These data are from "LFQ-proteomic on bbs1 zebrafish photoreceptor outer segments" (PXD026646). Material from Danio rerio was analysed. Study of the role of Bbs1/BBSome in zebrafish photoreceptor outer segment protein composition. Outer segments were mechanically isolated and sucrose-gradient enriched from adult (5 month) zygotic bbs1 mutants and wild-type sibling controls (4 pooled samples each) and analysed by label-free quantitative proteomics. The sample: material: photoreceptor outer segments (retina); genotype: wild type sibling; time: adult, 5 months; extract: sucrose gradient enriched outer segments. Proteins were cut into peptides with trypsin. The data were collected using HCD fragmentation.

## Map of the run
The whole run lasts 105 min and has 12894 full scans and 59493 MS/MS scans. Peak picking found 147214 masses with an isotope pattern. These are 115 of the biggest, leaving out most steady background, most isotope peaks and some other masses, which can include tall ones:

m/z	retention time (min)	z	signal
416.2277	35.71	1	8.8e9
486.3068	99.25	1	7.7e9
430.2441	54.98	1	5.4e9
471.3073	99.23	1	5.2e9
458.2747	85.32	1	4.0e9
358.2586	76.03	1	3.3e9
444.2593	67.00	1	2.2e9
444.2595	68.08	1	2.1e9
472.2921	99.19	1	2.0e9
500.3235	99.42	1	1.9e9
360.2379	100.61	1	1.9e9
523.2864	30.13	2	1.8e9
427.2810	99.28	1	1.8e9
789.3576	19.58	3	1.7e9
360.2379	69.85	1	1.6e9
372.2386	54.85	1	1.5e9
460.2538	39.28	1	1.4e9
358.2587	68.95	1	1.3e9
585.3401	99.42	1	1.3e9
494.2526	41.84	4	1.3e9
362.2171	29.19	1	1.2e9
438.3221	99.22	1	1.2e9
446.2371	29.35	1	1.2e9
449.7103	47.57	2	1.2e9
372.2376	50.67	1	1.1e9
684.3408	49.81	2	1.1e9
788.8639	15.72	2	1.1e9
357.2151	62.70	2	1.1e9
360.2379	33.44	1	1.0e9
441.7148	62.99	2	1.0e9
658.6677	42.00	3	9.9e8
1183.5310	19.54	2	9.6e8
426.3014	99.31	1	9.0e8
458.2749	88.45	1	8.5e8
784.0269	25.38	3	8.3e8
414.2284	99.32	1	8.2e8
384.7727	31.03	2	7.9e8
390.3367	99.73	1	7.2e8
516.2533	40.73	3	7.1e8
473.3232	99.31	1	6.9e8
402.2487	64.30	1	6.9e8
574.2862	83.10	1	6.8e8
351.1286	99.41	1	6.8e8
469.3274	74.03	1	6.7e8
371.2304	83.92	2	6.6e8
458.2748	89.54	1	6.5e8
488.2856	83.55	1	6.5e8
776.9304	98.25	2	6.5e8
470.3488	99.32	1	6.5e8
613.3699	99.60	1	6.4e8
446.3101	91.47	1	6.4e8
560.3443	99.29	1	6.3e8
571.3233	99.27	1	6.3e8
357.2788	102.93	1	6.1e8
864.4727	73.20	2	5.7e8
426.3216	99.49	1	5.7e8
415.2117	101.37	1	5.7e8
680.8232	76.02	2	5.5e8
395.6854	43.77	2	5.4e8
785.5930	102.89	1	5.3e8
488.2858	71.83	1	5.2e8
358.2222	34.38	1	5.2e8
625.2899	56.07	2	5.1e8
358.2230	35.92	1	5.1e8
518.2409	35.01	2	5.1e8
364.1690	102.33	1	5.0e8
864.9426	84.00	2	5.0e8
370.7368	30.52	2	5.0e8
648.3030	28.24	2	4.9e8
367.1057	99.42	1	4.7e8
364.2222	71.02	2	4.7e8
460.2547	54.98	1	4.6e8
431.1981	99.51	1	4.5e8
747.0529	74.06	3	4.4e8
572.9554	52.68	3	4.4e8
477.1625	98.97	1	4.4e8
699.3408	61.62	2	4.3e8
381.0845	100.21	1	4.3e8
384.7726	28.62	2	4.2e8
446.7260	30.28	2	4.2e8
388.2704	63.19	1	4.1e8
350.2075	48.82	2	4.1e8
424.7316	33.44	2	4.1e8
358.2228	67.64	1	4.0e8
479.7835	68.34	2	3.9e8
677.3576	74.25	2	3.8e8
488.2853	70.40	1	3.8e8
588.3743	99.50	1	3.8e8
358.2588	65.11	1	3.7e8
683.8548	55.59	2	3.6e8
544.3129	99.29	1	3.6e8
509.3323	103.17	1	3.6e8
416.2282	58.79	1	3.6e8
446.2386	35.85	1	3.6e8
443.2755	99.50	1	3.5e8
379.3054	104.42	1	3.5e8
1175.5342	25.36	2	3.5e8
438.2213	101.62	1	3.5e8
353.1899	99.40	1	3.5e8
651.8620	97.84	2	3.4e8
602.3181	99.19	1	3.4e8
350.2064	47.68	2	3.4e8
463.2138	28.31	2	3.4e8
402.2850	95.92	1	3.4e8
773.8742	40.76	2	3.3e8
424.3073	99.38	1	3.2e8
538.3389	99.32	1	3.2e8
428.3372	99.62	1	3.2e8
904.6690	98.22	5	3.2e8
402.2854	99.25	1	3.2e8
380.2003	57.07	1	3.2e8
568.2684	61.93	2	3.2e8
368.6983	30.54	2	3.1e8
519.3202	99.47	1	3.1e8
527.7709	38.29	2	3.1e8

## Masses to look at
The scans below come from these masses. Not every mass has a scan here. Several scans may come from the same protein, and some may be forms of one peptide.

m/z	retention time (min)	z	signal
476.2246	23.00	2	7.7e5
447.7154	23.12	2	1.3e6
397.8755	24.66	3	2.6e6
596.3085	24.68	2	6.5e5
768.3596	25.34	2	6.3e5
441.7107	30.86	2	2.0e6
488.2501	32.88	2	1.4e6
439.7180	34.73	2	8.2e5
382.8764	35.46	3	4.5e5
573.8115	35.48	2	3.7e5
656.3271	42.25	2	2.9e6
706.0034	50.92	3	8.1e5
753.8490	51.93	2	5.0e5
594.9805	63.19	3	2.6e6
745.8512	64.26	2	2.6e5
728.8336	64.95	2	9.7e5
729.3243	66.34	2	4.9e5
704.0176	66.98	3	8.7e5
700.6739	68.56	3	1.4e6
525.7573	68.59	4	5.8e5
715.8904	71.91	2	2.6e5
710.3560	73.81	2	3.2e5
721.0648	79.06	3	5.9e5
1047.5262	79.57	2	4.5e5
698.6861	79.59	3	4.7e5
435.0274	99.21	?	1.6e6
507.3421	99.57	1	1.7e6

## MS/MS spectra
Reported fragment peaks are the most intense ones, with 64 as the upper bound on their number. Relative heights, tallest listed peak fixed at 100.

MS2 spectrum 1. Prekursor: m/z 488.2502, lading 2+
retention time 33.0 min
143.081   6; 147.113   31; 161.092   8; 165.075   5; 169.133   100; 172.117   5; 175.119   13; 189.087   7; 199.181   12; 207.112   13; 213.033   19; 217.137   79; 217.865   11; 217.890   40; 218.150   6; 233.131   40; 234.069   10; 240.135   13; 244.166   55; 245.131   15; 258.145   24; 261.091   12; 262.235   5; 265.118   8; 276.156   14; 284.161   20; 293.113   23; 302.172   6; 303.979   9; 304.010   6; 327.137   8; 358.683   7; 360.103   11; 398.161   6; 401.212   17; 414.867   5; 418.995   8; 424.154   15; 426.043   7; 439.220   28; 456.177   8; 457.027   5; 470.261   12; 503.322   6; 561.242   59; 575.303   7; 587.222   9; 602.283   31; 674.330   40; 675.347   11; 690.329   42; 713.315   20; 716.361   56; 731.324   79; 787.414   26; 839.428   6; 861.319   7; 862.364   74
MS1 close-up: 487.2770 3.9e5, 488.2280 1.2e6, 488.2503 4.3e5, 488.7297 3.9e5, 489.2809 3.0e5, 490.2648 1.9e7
Sequence: STLIC(cam)PER, 99%
Marked peaks: 161.092 -> a2 | 175.119 -> y1 | 189.087 -> b2 | 284.161 -> b3-H2O | 302.172 -> b3 | 401.212 -> y3 | 561.242 -> y4 | 674.330 -> y5 | 787.414 -> y6

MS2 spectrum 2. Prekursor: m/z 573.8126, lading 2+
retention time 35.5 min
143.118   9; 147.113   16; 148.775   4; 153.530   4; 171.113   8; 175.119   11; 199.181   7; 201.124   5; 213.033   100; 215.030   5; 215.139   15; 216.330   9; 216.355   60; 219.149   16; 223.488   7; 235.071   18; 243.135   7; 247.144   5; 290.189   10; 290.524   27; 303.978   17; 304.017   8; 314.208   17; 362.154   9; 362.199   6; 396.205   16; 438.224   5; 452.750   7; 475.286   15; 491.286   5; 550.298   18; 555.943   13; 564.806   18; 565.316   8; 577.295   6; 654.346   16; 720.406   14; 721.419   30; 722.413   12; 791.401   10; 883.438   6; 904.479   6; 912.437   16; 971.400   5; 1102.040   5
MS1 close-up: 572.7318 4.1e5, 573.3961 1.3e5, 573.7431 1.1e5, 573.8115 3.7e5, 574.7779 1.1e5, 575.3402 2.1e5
Sequence: ELLHYTGSVK, 98%
Marked peaks: 147.113 -> y1 | 215.139 -> a2 | 243.135 -> b2 | 396.205 -> y7(2+) | 452.750 -> y8(2+) | 491.286 -> y5 | 564.806 -> precursor-H2O(2+) | 654.346 -> y6 | 791.401 -> y7 | 883.438 -> b8-H2O | 904.479 -> y8

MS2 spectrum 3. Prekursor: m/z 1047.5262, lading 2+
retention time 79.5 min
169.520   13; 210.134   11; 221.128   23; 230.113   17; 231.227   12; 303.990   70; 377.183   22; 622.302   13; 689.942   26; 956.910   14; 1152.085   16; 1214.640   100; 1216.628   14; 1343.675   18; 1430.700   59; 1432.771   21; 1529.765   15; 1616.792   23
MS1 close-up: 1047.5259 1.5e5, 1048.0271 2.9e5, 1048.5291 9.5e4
Sequence: TFQTSVSEPAELQLMSTPK, 90%
Marked peaks: 221.128 -> a2 | 230.113 -> internal QT | 377.183 -> b3 | 1214.640 -> y11 | 1343.675 -> y12 | 1430.700 -> y13 | 1529.765 -> y14 | 1616.792 -> y15

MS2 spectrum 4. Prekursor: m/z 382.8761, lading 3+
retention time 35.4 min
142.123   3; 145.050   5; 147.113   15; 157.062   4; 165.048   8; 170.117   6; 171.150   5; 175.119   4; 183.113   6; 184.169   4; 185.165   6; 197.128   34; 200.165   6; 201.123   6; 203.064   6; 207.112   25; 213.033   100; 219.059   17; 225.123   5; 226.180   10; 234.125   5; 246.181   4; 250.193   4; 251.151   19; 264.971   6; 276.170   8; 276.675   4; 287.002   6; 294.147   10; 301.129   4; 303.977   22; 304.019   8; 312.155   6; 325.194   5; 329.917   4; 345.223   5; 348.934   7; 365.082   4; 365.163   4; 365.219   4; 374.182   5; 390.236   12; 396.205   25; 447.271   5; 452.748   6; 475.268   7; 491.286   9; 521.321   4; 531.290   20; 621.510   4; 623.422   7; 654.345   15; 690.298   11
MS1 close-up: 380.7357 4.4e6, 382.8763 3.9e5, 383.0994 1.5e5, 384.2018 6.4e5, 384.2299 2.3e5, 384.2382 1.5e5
The same neutral mass as scan 2, at another charge and at about the same time. The peaks in common include scan 2's y1, y5, y6, y7(2+) and y8(2+).
Sequence: ELLHYTGSVK, 99%
Marked peaks: 147.113 -> y1 | 225.123 -> b2-H2O | 246.181 -> y2 | 390.236 -> y4 | 396.205 -> y7(2+) | 452.748 -> y8(2+) | 475.268 -> b4-H2O | 491.286 -> y5 | 654.345 -> y6

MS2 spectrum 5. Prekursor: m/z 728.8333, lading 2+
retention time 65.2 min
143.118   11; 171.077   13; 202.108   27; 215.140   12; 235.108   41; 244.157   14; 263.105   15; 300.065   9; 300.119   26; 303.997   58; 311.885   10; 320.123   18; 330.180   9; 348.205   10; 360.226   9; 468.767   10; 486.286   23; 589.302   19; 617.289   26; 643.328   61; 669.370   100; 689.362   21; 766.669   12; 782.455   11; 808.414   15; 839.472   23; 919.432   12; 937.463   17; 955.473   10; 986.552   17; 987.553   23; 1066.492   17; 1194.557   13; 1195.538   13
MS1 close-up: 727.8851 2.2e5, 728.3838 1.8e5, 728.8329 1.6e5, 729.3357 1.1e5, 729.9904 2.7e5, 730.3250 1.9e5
Sequence: DFGAEEYLNGDVK, 90%
Marked peaks: 235.108 -> a2 | 263.105 -> b2 | 320.123 -> b3 | 808.414 -> y7 | 937.463 -> y8 | 1066.492 -> y9 | 1194.557 -> y11

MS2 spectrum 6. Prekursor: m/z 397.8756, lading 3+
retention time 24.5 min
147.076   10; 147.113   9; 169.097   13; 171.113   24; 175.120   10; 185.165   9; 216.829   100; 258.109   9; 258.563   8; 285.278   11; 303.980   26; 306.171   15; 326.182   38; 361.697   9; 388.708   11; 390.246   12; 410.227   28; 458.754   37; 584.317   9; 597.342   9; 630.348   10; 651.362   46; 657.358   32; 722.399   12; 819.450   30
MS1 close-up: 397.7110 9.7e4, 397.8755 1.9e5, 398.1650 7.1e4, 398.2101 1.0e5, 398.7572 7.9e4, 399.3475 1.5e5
Sequence: SSTPPAPEHLR, 99%
Marked peaks: 147.076 -> a2 | 169.097 -> internal PA | 175.120 -> y1 | 258.109 -> b3-H2O | 306.171 -> y8(3+) | 326.182 -> y5(2+) | 361.697 -> y6(2+) | 410.227 -> y7(2+) | 458.754 -> y8(2+) | 651.362 -> y5 | 722.399 -> y6 | 819.450 -> y7

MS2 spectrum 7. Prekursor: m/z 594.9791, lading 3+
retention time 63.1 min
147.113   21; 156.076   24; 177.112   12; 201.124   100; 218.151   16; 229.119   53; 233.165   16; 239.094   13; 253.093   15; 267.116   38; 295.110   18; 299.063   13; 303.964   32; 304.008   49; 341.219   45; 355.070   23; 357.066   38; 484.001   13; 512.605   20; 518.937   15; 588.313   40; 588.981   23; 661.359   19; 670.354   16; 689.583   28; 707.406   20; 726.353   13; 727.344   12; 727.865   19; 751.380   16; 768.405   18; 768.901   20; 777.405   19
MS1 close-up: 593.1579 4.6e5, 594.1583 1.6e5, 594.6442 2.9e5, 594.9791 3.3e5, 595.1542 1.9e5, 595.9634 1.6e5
Sequence: DLVDHSLGTHTFQLAK via the M+1 peak, 90%
Marked peaks: 147.113 -> y1 | 201.124 -> a2 | 218.151 -> y2 | 229.119 -> b2 | 253.093 -> internal DH | 661.359 -> y12-H2O(2+) | 670.354 -> y12(2+) | 707.406 -> y6 | 726.353 -> b13(2+) | 727.865 -> y13(2+) | 768.405 -> y14-H2O(2+) | 768.901 -> y14-NH3(2+) | 777.405 -> y14(2+)

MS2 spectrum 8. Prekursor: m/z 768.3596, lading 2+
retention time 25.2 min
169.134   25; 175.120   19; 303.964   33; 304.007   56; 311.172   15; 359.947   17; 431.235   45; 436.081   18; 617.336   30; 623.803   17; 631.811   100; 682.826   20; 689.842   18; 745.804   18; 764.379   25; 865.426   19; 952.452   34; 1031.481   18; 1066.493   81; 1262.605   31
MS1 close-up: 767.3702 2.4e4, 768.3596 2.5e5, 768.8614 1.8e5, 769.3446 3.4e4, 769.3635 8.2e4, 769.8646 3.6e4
Sequence: GDTPVNSTM(ox)SVGQAR, 99%
Marked peaks: 175.120 -> y1 | 311.172 -> internal PVN | 431.235 -> y4 | 617.336 -> y6 | 631.811 -> y12(2+) | 764.379 -> y7 | 865.426 -> y8 | 952.452 -> y9 | 1066.493 -> y10 | 1262.605 -> y12

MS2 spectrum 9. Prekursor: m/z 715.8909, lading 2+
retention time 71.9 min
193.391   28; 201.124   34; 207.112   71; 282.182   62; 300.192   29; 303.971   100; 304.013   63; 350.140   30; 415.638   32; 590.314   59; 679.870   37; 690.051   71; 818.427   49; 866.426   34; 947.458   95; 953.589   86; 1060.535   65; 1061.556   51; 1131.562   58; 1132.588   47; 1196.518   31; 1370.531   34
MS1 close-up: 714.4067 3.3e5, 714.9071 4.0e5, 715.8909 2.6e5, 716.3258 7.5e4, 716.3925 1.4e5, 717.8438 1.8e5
Sequence: LSVALEEVTENVK, 99%
Marked peaks: 201.124 -> b2 | 282.182 -> b3-H2O | 300.192 -> b3 | 590.314 -> y5 | 818.427 -> y7

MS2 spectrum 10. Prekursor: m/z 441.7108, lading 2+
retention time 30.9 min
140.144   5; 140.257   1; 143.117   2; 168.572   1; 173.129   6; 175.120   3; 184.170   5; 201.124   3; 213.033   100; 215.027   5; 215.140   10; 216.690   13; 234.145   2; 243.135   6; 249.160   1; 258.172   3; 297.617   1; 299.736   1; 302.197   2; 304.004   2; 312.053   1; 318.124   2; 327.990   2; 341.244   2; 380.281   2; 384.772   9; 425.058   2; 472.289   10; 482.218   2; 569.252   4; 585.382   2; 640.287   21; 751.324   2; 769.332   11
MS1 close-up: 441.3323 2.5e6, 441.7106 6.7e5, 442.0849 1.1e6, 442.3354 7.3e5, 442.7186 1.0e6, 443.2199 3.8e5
Sequence: IEASFC(cam)R, 99%
Marked peaks: 175.120 -> y1 | 215.140 -> a2 | 243.135 -> b2 | 318.124 -> y2-NH3 | 482.218 -> y3 | 569.252 -> y4 | 640.287 -> y5 | 751.324 -> y6-H2O | 769.332 -> y6

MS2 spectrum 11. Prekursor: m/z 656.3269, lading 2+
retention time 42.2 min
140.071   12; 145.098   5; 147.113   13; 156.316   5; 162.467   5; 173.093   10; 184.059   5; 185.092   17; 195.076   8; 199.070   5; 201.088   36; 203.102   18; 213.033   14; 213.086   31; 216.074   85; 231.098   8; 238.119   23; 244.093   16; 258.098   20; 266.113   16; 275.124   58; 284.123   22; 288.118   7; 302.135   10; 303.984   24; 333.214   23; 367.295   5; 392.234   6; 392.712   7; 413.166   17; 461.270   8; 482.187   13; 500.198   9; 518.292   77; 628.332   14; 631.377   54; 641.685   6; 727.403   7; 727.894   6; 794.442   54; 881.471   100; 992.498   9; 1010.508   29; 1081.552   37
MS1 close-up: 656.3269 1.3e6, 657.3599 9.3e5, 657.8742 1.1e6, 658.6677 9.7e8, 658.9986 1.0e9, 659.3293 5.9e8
Sequence: ETAESYLGQSVK, 99%
Marked peaks: 145.098 -> internal TA-CO | 147.113 -> y1 | 173.093 -> internal TA | 201.088 -> internal AE | 203.102 -> a2 | 213.086 -> b2-H2O | 231.098 -> b2 | 284.123 -> b3-H2O | 288.118 -> internal AES | 302.135 -> b3 | 333.214 -> y3 | 413.166 -> b4-H2O | 461.270 -> y4 | 500.198 -> b5-H2O | 518.292 -> y5 | 631.377 -> y6 | 794.442 -> y7 | 881.471 -> y8 | 992.498 -> y9-H2O | 1010.508 -> y9 | 1081.552 -> y10

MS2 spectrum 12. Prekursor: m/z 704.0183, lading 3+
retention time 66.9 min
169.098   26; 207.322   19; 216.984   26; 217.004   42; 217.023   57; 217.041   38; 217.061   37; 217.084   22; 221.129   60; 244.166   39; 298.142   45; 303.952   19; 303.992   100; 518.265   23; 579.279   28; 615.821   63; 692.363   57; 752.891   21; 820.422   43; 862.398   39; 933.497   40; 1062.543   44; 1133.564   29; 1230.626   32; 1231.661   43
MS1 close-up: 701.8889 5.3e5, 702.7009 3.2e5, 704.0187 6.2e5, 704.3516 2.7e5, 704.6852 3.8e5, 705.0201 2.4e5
Sequence: TFQTSVSEPAELQLM(ox)STPK, 90%
Marked peaks: 169.098 -> internal PA | 221.129 -> a2 | 244.166 -> y2 | 579.279 -> y5 | 615.821 -> y11(2+) | 692.363 -> y6 | 820.422 -> y7 | 862.398 -> b8-H2O | 933.497 -> y8 | 1062.543 -> y9 | 1230.626 -> y11

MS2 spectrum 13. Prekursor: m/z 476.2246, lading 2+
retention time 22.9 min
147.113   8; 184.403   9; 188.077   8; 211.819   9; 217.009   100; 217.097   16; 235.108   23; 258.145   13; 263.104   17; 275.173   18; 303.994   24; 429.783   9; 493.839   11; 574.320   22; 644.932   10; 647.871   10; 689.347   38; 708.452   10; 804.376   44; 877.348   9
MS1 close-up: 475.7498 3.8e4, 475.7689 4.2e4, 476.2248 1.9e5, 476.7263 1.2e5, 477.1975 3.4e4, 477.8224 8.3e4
Sequence: FDDAEVQK, 99%
Marked peaks: 147.113 -> y1 | 235.108 -> a2 | 258.145 -> y2-NH3 | 263.104 -> b2 | 275.173 -> y2 | 574.320 -> y5 | 689.347 -> y6 | 804.376 -> y7

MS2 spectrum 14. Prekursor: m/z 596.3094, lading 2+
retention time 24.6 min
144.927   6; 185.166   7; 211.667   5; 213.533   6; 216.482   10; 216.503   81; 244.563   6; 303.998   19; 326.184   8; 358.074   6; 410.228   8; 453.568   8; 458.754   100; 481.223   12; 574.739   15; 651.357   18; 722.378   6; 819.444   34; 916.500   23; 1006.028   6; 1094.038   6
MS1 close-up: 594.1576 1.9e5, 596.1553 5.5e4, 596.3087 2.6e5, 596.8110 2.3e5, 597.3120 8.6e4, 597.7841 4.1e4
Same neutral mass as scan 6, in a different charge state and at about the same time. Shared peaks include scan 6's y5, y5(2+), y7, y7(2+) and y8(2+).
Sequence: SSTPPAPEHLR, 90%
Marked peaks: 326.184 -> y5(2+) | 410.228 -> y7(2+) | 458.754 -> y8(2+) | 651.357 -> y5 | 819.444 -> y7 | 916.500 -> y8

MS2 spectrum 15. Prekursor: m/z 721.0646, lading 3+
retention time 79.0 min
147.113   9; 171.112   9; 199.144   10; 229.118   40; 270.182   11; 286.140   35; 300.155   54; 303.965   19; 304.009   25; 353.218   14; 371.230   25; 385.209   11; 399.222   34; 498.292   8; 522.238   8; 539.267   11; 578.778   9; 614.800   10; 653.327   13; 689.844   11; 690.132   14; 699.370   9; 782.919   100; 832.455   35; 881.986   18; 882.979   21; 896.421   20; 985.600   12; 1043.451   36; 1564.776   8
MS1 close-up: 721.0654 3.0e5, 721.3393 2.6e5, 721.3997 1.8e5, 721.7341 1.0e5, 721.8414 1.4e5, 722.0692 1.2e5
Sequence: LDAVVVPAGGHC(cam)GLLAGTAAAIK, 90%
Marked peaks: 147.113 -> y1 | 171.112 -> internal AV | 199.144 -> internal VV | 229.118 -> b2 | 270.182 -> internal AVV | 286.140 -> internal DAV | 300.155 -> b3 | 371.230 -> a4 | 385.209 -> internal DAVV | 399.222 -> b4 | 498.292 -> b5 | 782.919 -> y17(2+) | 832.455 -> y18(2+) | 881.986 -> y19(2+) | 985.600 -> y11

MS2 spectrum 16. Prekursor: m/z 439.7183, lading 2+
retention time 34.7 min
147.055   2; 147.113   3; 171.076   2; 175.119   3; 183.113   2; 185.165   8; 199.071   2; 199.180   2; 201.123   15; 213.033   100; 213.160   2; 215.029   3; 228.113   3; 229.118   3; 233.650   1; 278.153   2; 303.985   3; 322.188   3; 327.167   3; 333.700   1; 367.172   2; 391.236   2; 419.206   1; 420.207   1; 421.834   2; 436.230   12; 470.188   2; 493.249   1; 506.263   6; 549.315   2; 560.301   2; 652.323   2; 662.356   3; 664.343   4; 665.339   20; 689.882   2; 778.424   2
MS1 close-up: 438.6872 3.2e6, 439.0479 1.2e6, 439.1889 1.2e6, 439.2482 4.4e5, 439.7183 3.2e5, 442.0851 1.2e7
Sequence: ESGVDLMK, 90%
Marked peaks: 147.113 -> y1 | 199.071 -> b2-H2O | 278.153 -> y2 | 391.236 -> y3 | 470.188 -> b5-H2O | 506.263 -> y4 | 662.356 -> y6

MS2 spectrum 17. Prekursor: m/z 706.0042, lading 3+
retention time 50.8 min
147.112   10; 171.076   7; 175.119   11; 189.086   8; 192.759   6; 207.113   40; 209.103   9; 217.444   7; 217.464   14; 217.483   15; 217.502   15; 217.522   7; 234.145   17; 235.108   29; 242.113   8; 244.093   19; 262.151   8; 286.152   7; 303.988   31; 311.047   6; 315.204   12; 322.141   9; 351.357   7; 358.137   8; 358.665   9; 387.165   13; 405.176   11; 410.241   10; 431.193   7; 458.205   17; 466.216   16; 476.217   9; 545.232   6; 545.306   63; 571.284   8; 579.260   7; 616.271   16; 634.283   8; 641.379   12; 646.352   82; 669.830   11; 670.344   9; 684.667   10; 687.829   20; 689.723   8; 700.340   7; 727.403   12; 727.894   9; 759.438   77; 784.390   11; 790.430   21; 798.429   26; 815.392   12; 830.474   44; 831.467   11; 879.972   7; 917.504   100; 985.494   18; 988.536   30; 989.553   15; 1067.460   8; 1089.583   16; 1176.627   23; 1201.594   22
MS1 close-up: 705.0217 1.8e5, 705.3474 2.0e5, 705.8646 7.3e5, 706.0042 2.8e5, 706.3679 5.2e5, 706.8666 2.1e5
Sequence: DRVEAVNM(ox)AEGIVHDTESK, 90%
Marked peaks: 147.112 -> y1 | 234.145 -> y2 | 242.113 -> b4-NH3(2+) | 358.665 -> y6(2+) | 466.216 -> b8(2+) | 571.284 -> b5 | 579.260 -> y5 | 670.344 -> b6 | 684.667 -> precursor-CH4SO(3+) | 700.340 -> precursor-NH3(3+) | 784.390 -> b7 | 815.392 -> y7 | 985.494 -> y9

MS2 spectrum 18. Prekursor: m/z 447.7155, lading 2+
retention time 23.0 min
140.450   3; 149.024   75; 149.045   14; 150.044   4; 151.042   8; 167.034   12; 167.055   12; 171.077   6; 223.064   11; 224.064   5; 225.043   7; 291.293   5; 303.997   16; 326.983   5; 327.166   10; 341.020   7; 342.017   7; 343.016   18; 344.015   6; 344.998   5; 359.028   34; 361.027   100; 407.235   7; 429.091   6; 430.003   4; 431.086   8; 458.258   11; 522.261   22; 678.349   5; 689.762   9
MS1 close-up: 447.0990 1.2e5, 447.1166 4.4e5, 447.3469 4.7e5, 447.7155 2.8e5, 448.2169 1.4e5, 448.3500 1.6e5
Compared with scan 16, this peptide measures about 15.99 Da heavier. Moved by the same mass: that scan's y3 to 407.235, y4 to 522.261, y6 to 678.349.
Sequence: ESGVDLM(ox)K, 90%
Marked peaks: 407.235 -> y3 | 458.258 -> y4-CH4SO | 522.261 -> y4 | 678.349 -> y6

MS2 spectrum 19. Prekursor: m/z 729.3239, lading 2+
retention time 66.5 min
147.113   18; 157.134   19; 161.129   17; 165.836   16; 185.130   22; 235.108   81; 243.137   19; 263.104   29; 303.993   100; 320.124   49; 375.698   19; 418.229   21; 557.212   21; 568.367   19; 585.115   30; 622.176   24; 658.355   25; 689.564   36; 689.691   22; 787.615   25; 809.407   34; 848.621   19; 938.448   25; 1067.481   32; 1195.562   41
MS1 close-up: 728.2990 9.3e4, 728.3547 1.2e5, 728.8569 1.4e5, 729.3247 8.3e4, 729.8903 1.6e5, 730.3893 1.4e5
Compared with scan 5, this peptide measures about 0.98 Da heavier. The peaks in common include that scan's b2 and b3. Shifted by that mass: that scan's y7 to 809.407, y8 to 938.448, y9 to 1067.481, y11 to 1195.562.
Sequence: DFGAEEYLN(deam)GDVK, 95%
Marked peaks: 147.113 -> y1 | 235.108 -> a2 | 263.104 -> b2 | 320.124 -> b3 | 418.229 -> y4 | 809.407 -> y7 | 938.448 -> y8 | 1067.481 -> y9 | 1195.562 -> y11

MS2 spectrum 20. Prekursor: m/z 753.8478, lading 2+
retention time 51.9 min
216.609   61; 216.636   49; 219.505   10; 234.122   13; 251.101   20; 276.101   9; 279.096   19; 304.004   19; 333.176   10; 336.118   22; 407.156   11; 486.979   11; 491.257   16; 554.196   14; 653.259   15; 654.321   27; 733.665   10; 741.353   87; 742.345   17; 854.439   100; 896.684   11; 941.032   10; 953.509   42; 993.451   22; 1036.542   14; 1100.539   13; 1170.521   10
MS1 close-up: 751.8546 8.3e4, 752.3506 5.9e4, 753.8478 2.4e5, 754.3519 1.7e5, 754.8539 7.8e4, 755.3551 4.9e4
Sequence: DYGAM(ox)VISYGSTAR, 99%
Marked peaks: 251.101 -> a2 | 276.101 -> internal GAM(ox) | 279.096 -> b2 | 336.118 -> b3 | 407.156 -> b4 | 491.257 -> y5 | 554.196 -> b5 | 653.259 -> b6 | 654.321 -> y6 | 741.353 -> y7 | 854.439 -> y8 | 953.509 -> y9 | 1036.542 -> y10-CH4SO | 1100.539 -> y10

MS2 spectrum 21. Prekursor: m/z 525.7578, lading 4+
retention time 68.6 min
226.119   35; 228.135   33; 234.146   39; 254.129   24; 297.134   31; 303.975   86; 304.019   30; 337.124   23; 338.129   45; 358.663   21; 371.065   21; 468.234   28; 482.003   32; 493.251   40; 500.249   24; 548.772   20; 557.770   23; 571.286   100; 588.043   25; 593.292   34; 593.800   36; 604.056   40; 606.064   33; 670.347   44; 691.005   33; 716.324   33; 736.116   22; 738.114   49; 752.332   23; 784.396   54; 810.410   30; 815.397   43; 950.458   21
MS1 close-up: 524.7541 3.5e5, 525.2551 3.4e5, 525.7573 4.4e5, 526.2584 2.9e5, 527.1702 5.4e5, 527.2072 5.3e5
Compared with scan 17, this peptide measures about 15.99 Da lighter. Shared peaks include scan 17's b5, b6, b7, y2, y6(2+) and y7.
Sequence: DRVEAVNMAEGIVHDTESK, 99%
Marked peaks: 234.146 -> y2 | 254.129 -> b2-H2O | 358.663 -> y6(2+) | 493.251 -> y9(2+) | 500.249 -> b4 | 548.772 -> y10-H2O(2+) | 557.770 -> y10(2+) | 571.286 -> b5 | 593.292 -> y11(2+) | 670.347 -> b6 | 716.324 -> y6 | 784.396 -> b7 | 815.397 -> y7

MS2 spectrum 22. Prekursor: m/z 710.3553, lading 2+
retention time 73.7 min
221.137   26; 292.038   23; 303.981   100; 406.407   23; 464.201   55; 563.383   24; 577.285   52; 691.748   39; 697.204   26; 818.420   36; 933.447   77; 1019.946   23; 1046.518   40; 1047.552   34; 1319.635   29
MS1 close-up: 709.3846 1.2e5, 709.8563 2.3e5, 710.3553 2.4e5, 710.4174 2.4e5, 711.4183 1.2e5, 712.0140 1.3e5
Sequence: VGDTLDQILSDDK via the M+1 peak, 99%
Marked peaks: 464.201 -> y4 | 577.285 -> y5 | 818.420 -> y7 | 933.447 -> y8 | 1046.518 -> y9 | 1319.635 -> y12

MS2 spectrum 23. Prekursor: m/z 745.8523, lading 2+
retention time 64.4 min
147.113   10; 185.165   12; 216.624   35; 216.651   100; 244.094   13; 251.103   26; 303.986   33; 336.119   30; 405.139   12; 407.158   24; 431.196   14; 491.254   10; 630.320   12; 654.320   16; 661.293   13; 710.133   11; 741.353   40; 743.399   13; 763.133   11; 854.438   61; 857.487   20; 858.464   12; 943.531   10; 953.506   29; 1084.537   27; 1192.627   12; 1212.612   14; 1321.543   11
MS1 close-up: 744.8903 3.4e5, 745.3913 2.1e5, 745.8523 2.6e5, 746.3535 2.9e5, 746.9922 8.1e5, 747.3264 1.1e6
Against scan 20, this peptide measures about 15.99 Da lighter. Shared peaks include that scan's b3, b4, y5, y6, y7, y8 and y9. Shifted by that mass: that scan's y10 to 1084.537.
Sequence: DYGAMVISYGSTAR, 99%
Marked peaks: 251.103 -> a2 | 336.119 -> b3 | 407.158 -> b4 | 491.254 -> y5 | 654.320 -> y6 | 741.353 -> y7 | 854.438 -> y8 | 953.506 -> y9 | 1084.537 -> y10 | 1212.612 -> y12

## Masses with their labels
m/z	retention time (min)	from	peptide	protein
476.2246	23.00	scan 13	FDDAEVQK	hspa9
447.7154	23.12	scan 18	ESGVDLM(ox)K	hspa9
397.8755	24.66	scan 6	SSTPPAPEHLR	L-threonine ammonia-lyase (A0AC58H3C9)
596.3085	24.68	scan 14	SSTPPAPEHLR	L-threonine ammonia-lyase (A0AC58H3C9)
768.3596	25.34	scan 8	GDTPVNSTM(ox)SVGQAR	gng3
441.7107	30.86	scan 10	IEASFC(cam)R	gng3
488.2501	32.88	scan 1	STLIC(cam)PER	L-threonine ammonia-lyase (A0AC58H3C9)
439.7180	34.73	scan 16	ESGVDLMK	hspa9
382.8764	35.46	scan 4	ELLHYTGSVK	L-threonine ammonia-lyase (A0AC58H3C9)
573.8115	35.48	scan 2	ELLHYTGSVK	L-threonine ammonia-lyase (A0AC58H3C9)
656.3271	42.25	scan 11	ETAESYLGQSVK	hspa9
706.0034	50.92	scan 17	DRVEAVNM(ox)AEGIVHDTESK	hspa9
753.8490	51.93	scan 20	DYGAM(ox)VISYGSTAR	L-threonine ammonia-lyase (A0AC58H3C9)
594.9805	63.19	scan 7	DLVDHSLGTHTFQLAK via the M+1 peak	L-threonine ammonia-lyase (A0AC58H3C9)
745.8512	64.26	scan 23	DYGAMVISYGSTAR	L-threonine ammonia-lyase (A0AC58H3C9)
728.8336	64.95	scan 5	DFGAEEYLNGDVK	L-threonine ammonia-lyase (A0AC58H3C9)
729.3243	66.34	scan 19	DFGAEEYLN(deam)GDVK	L-threonine ammonia-lyase (A0AC58H3C9)
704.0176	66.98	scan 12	TFQTSVSEPAELQLM(ox)STPK	L-threonine ammonia-lyase (A0AC58H3C9)
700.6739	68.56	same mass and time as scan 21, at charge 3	DRVEAVNMAEGIVHDTESK	hspa9
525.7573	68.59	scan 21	DRVEAVNMAEGIVHDTESK	hspa9
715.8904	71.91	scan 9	LSVALEEVTENVK	akap12b
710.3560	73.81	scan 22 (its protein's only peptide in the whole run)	VGDTLDQILSDDK via the M+1 peak	mtres1 (rests on one peptide)
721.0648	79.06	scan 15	LDAVVVPAGGHC(cam)GLLAGTAAAIK	L-threonine ammonia-lyase (A0AC58H3C9)
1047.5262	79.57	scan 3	TFQTSVSEPAELQLMSTPK	L-threonine ammonia-lyase (A0AC58H3C9)
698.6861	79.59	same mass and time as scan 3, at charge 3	TFQTSVSEPAELQLMSTPK	L-threonine ammonia-lyase (A0AC58H3C9)
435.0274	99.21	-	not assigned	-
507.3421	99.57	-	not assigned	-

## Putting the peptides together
- Scans 1, 2, 3, 4, 5, 6, 7, 12, 14, 15, 19, 20 and 23: 8 peptides of L-threonine ammonia-lyase (LOC100331665, A0AC58H3C9). These scans cover residues 202-209, 212-243, 255-265, 304-313, 374-387, 431-453 and 496-511 of its 670 residues.
- Scans 8 and 10: 2 peptides of Guanine nucleotide-binding protein subunit gamma (gng3, Q90Z40). These scans cover residues 3-17 and 25-31 of its 75 residues.
- Scans 11, 13, 16, 17, 18 and 21: 4 peptides of Stress-70 protein, mitochondrial (hspa9, Q5XJ12). These scans cover residues 131-138, 179-190, 296-303 and 580-598 of its 682 residues.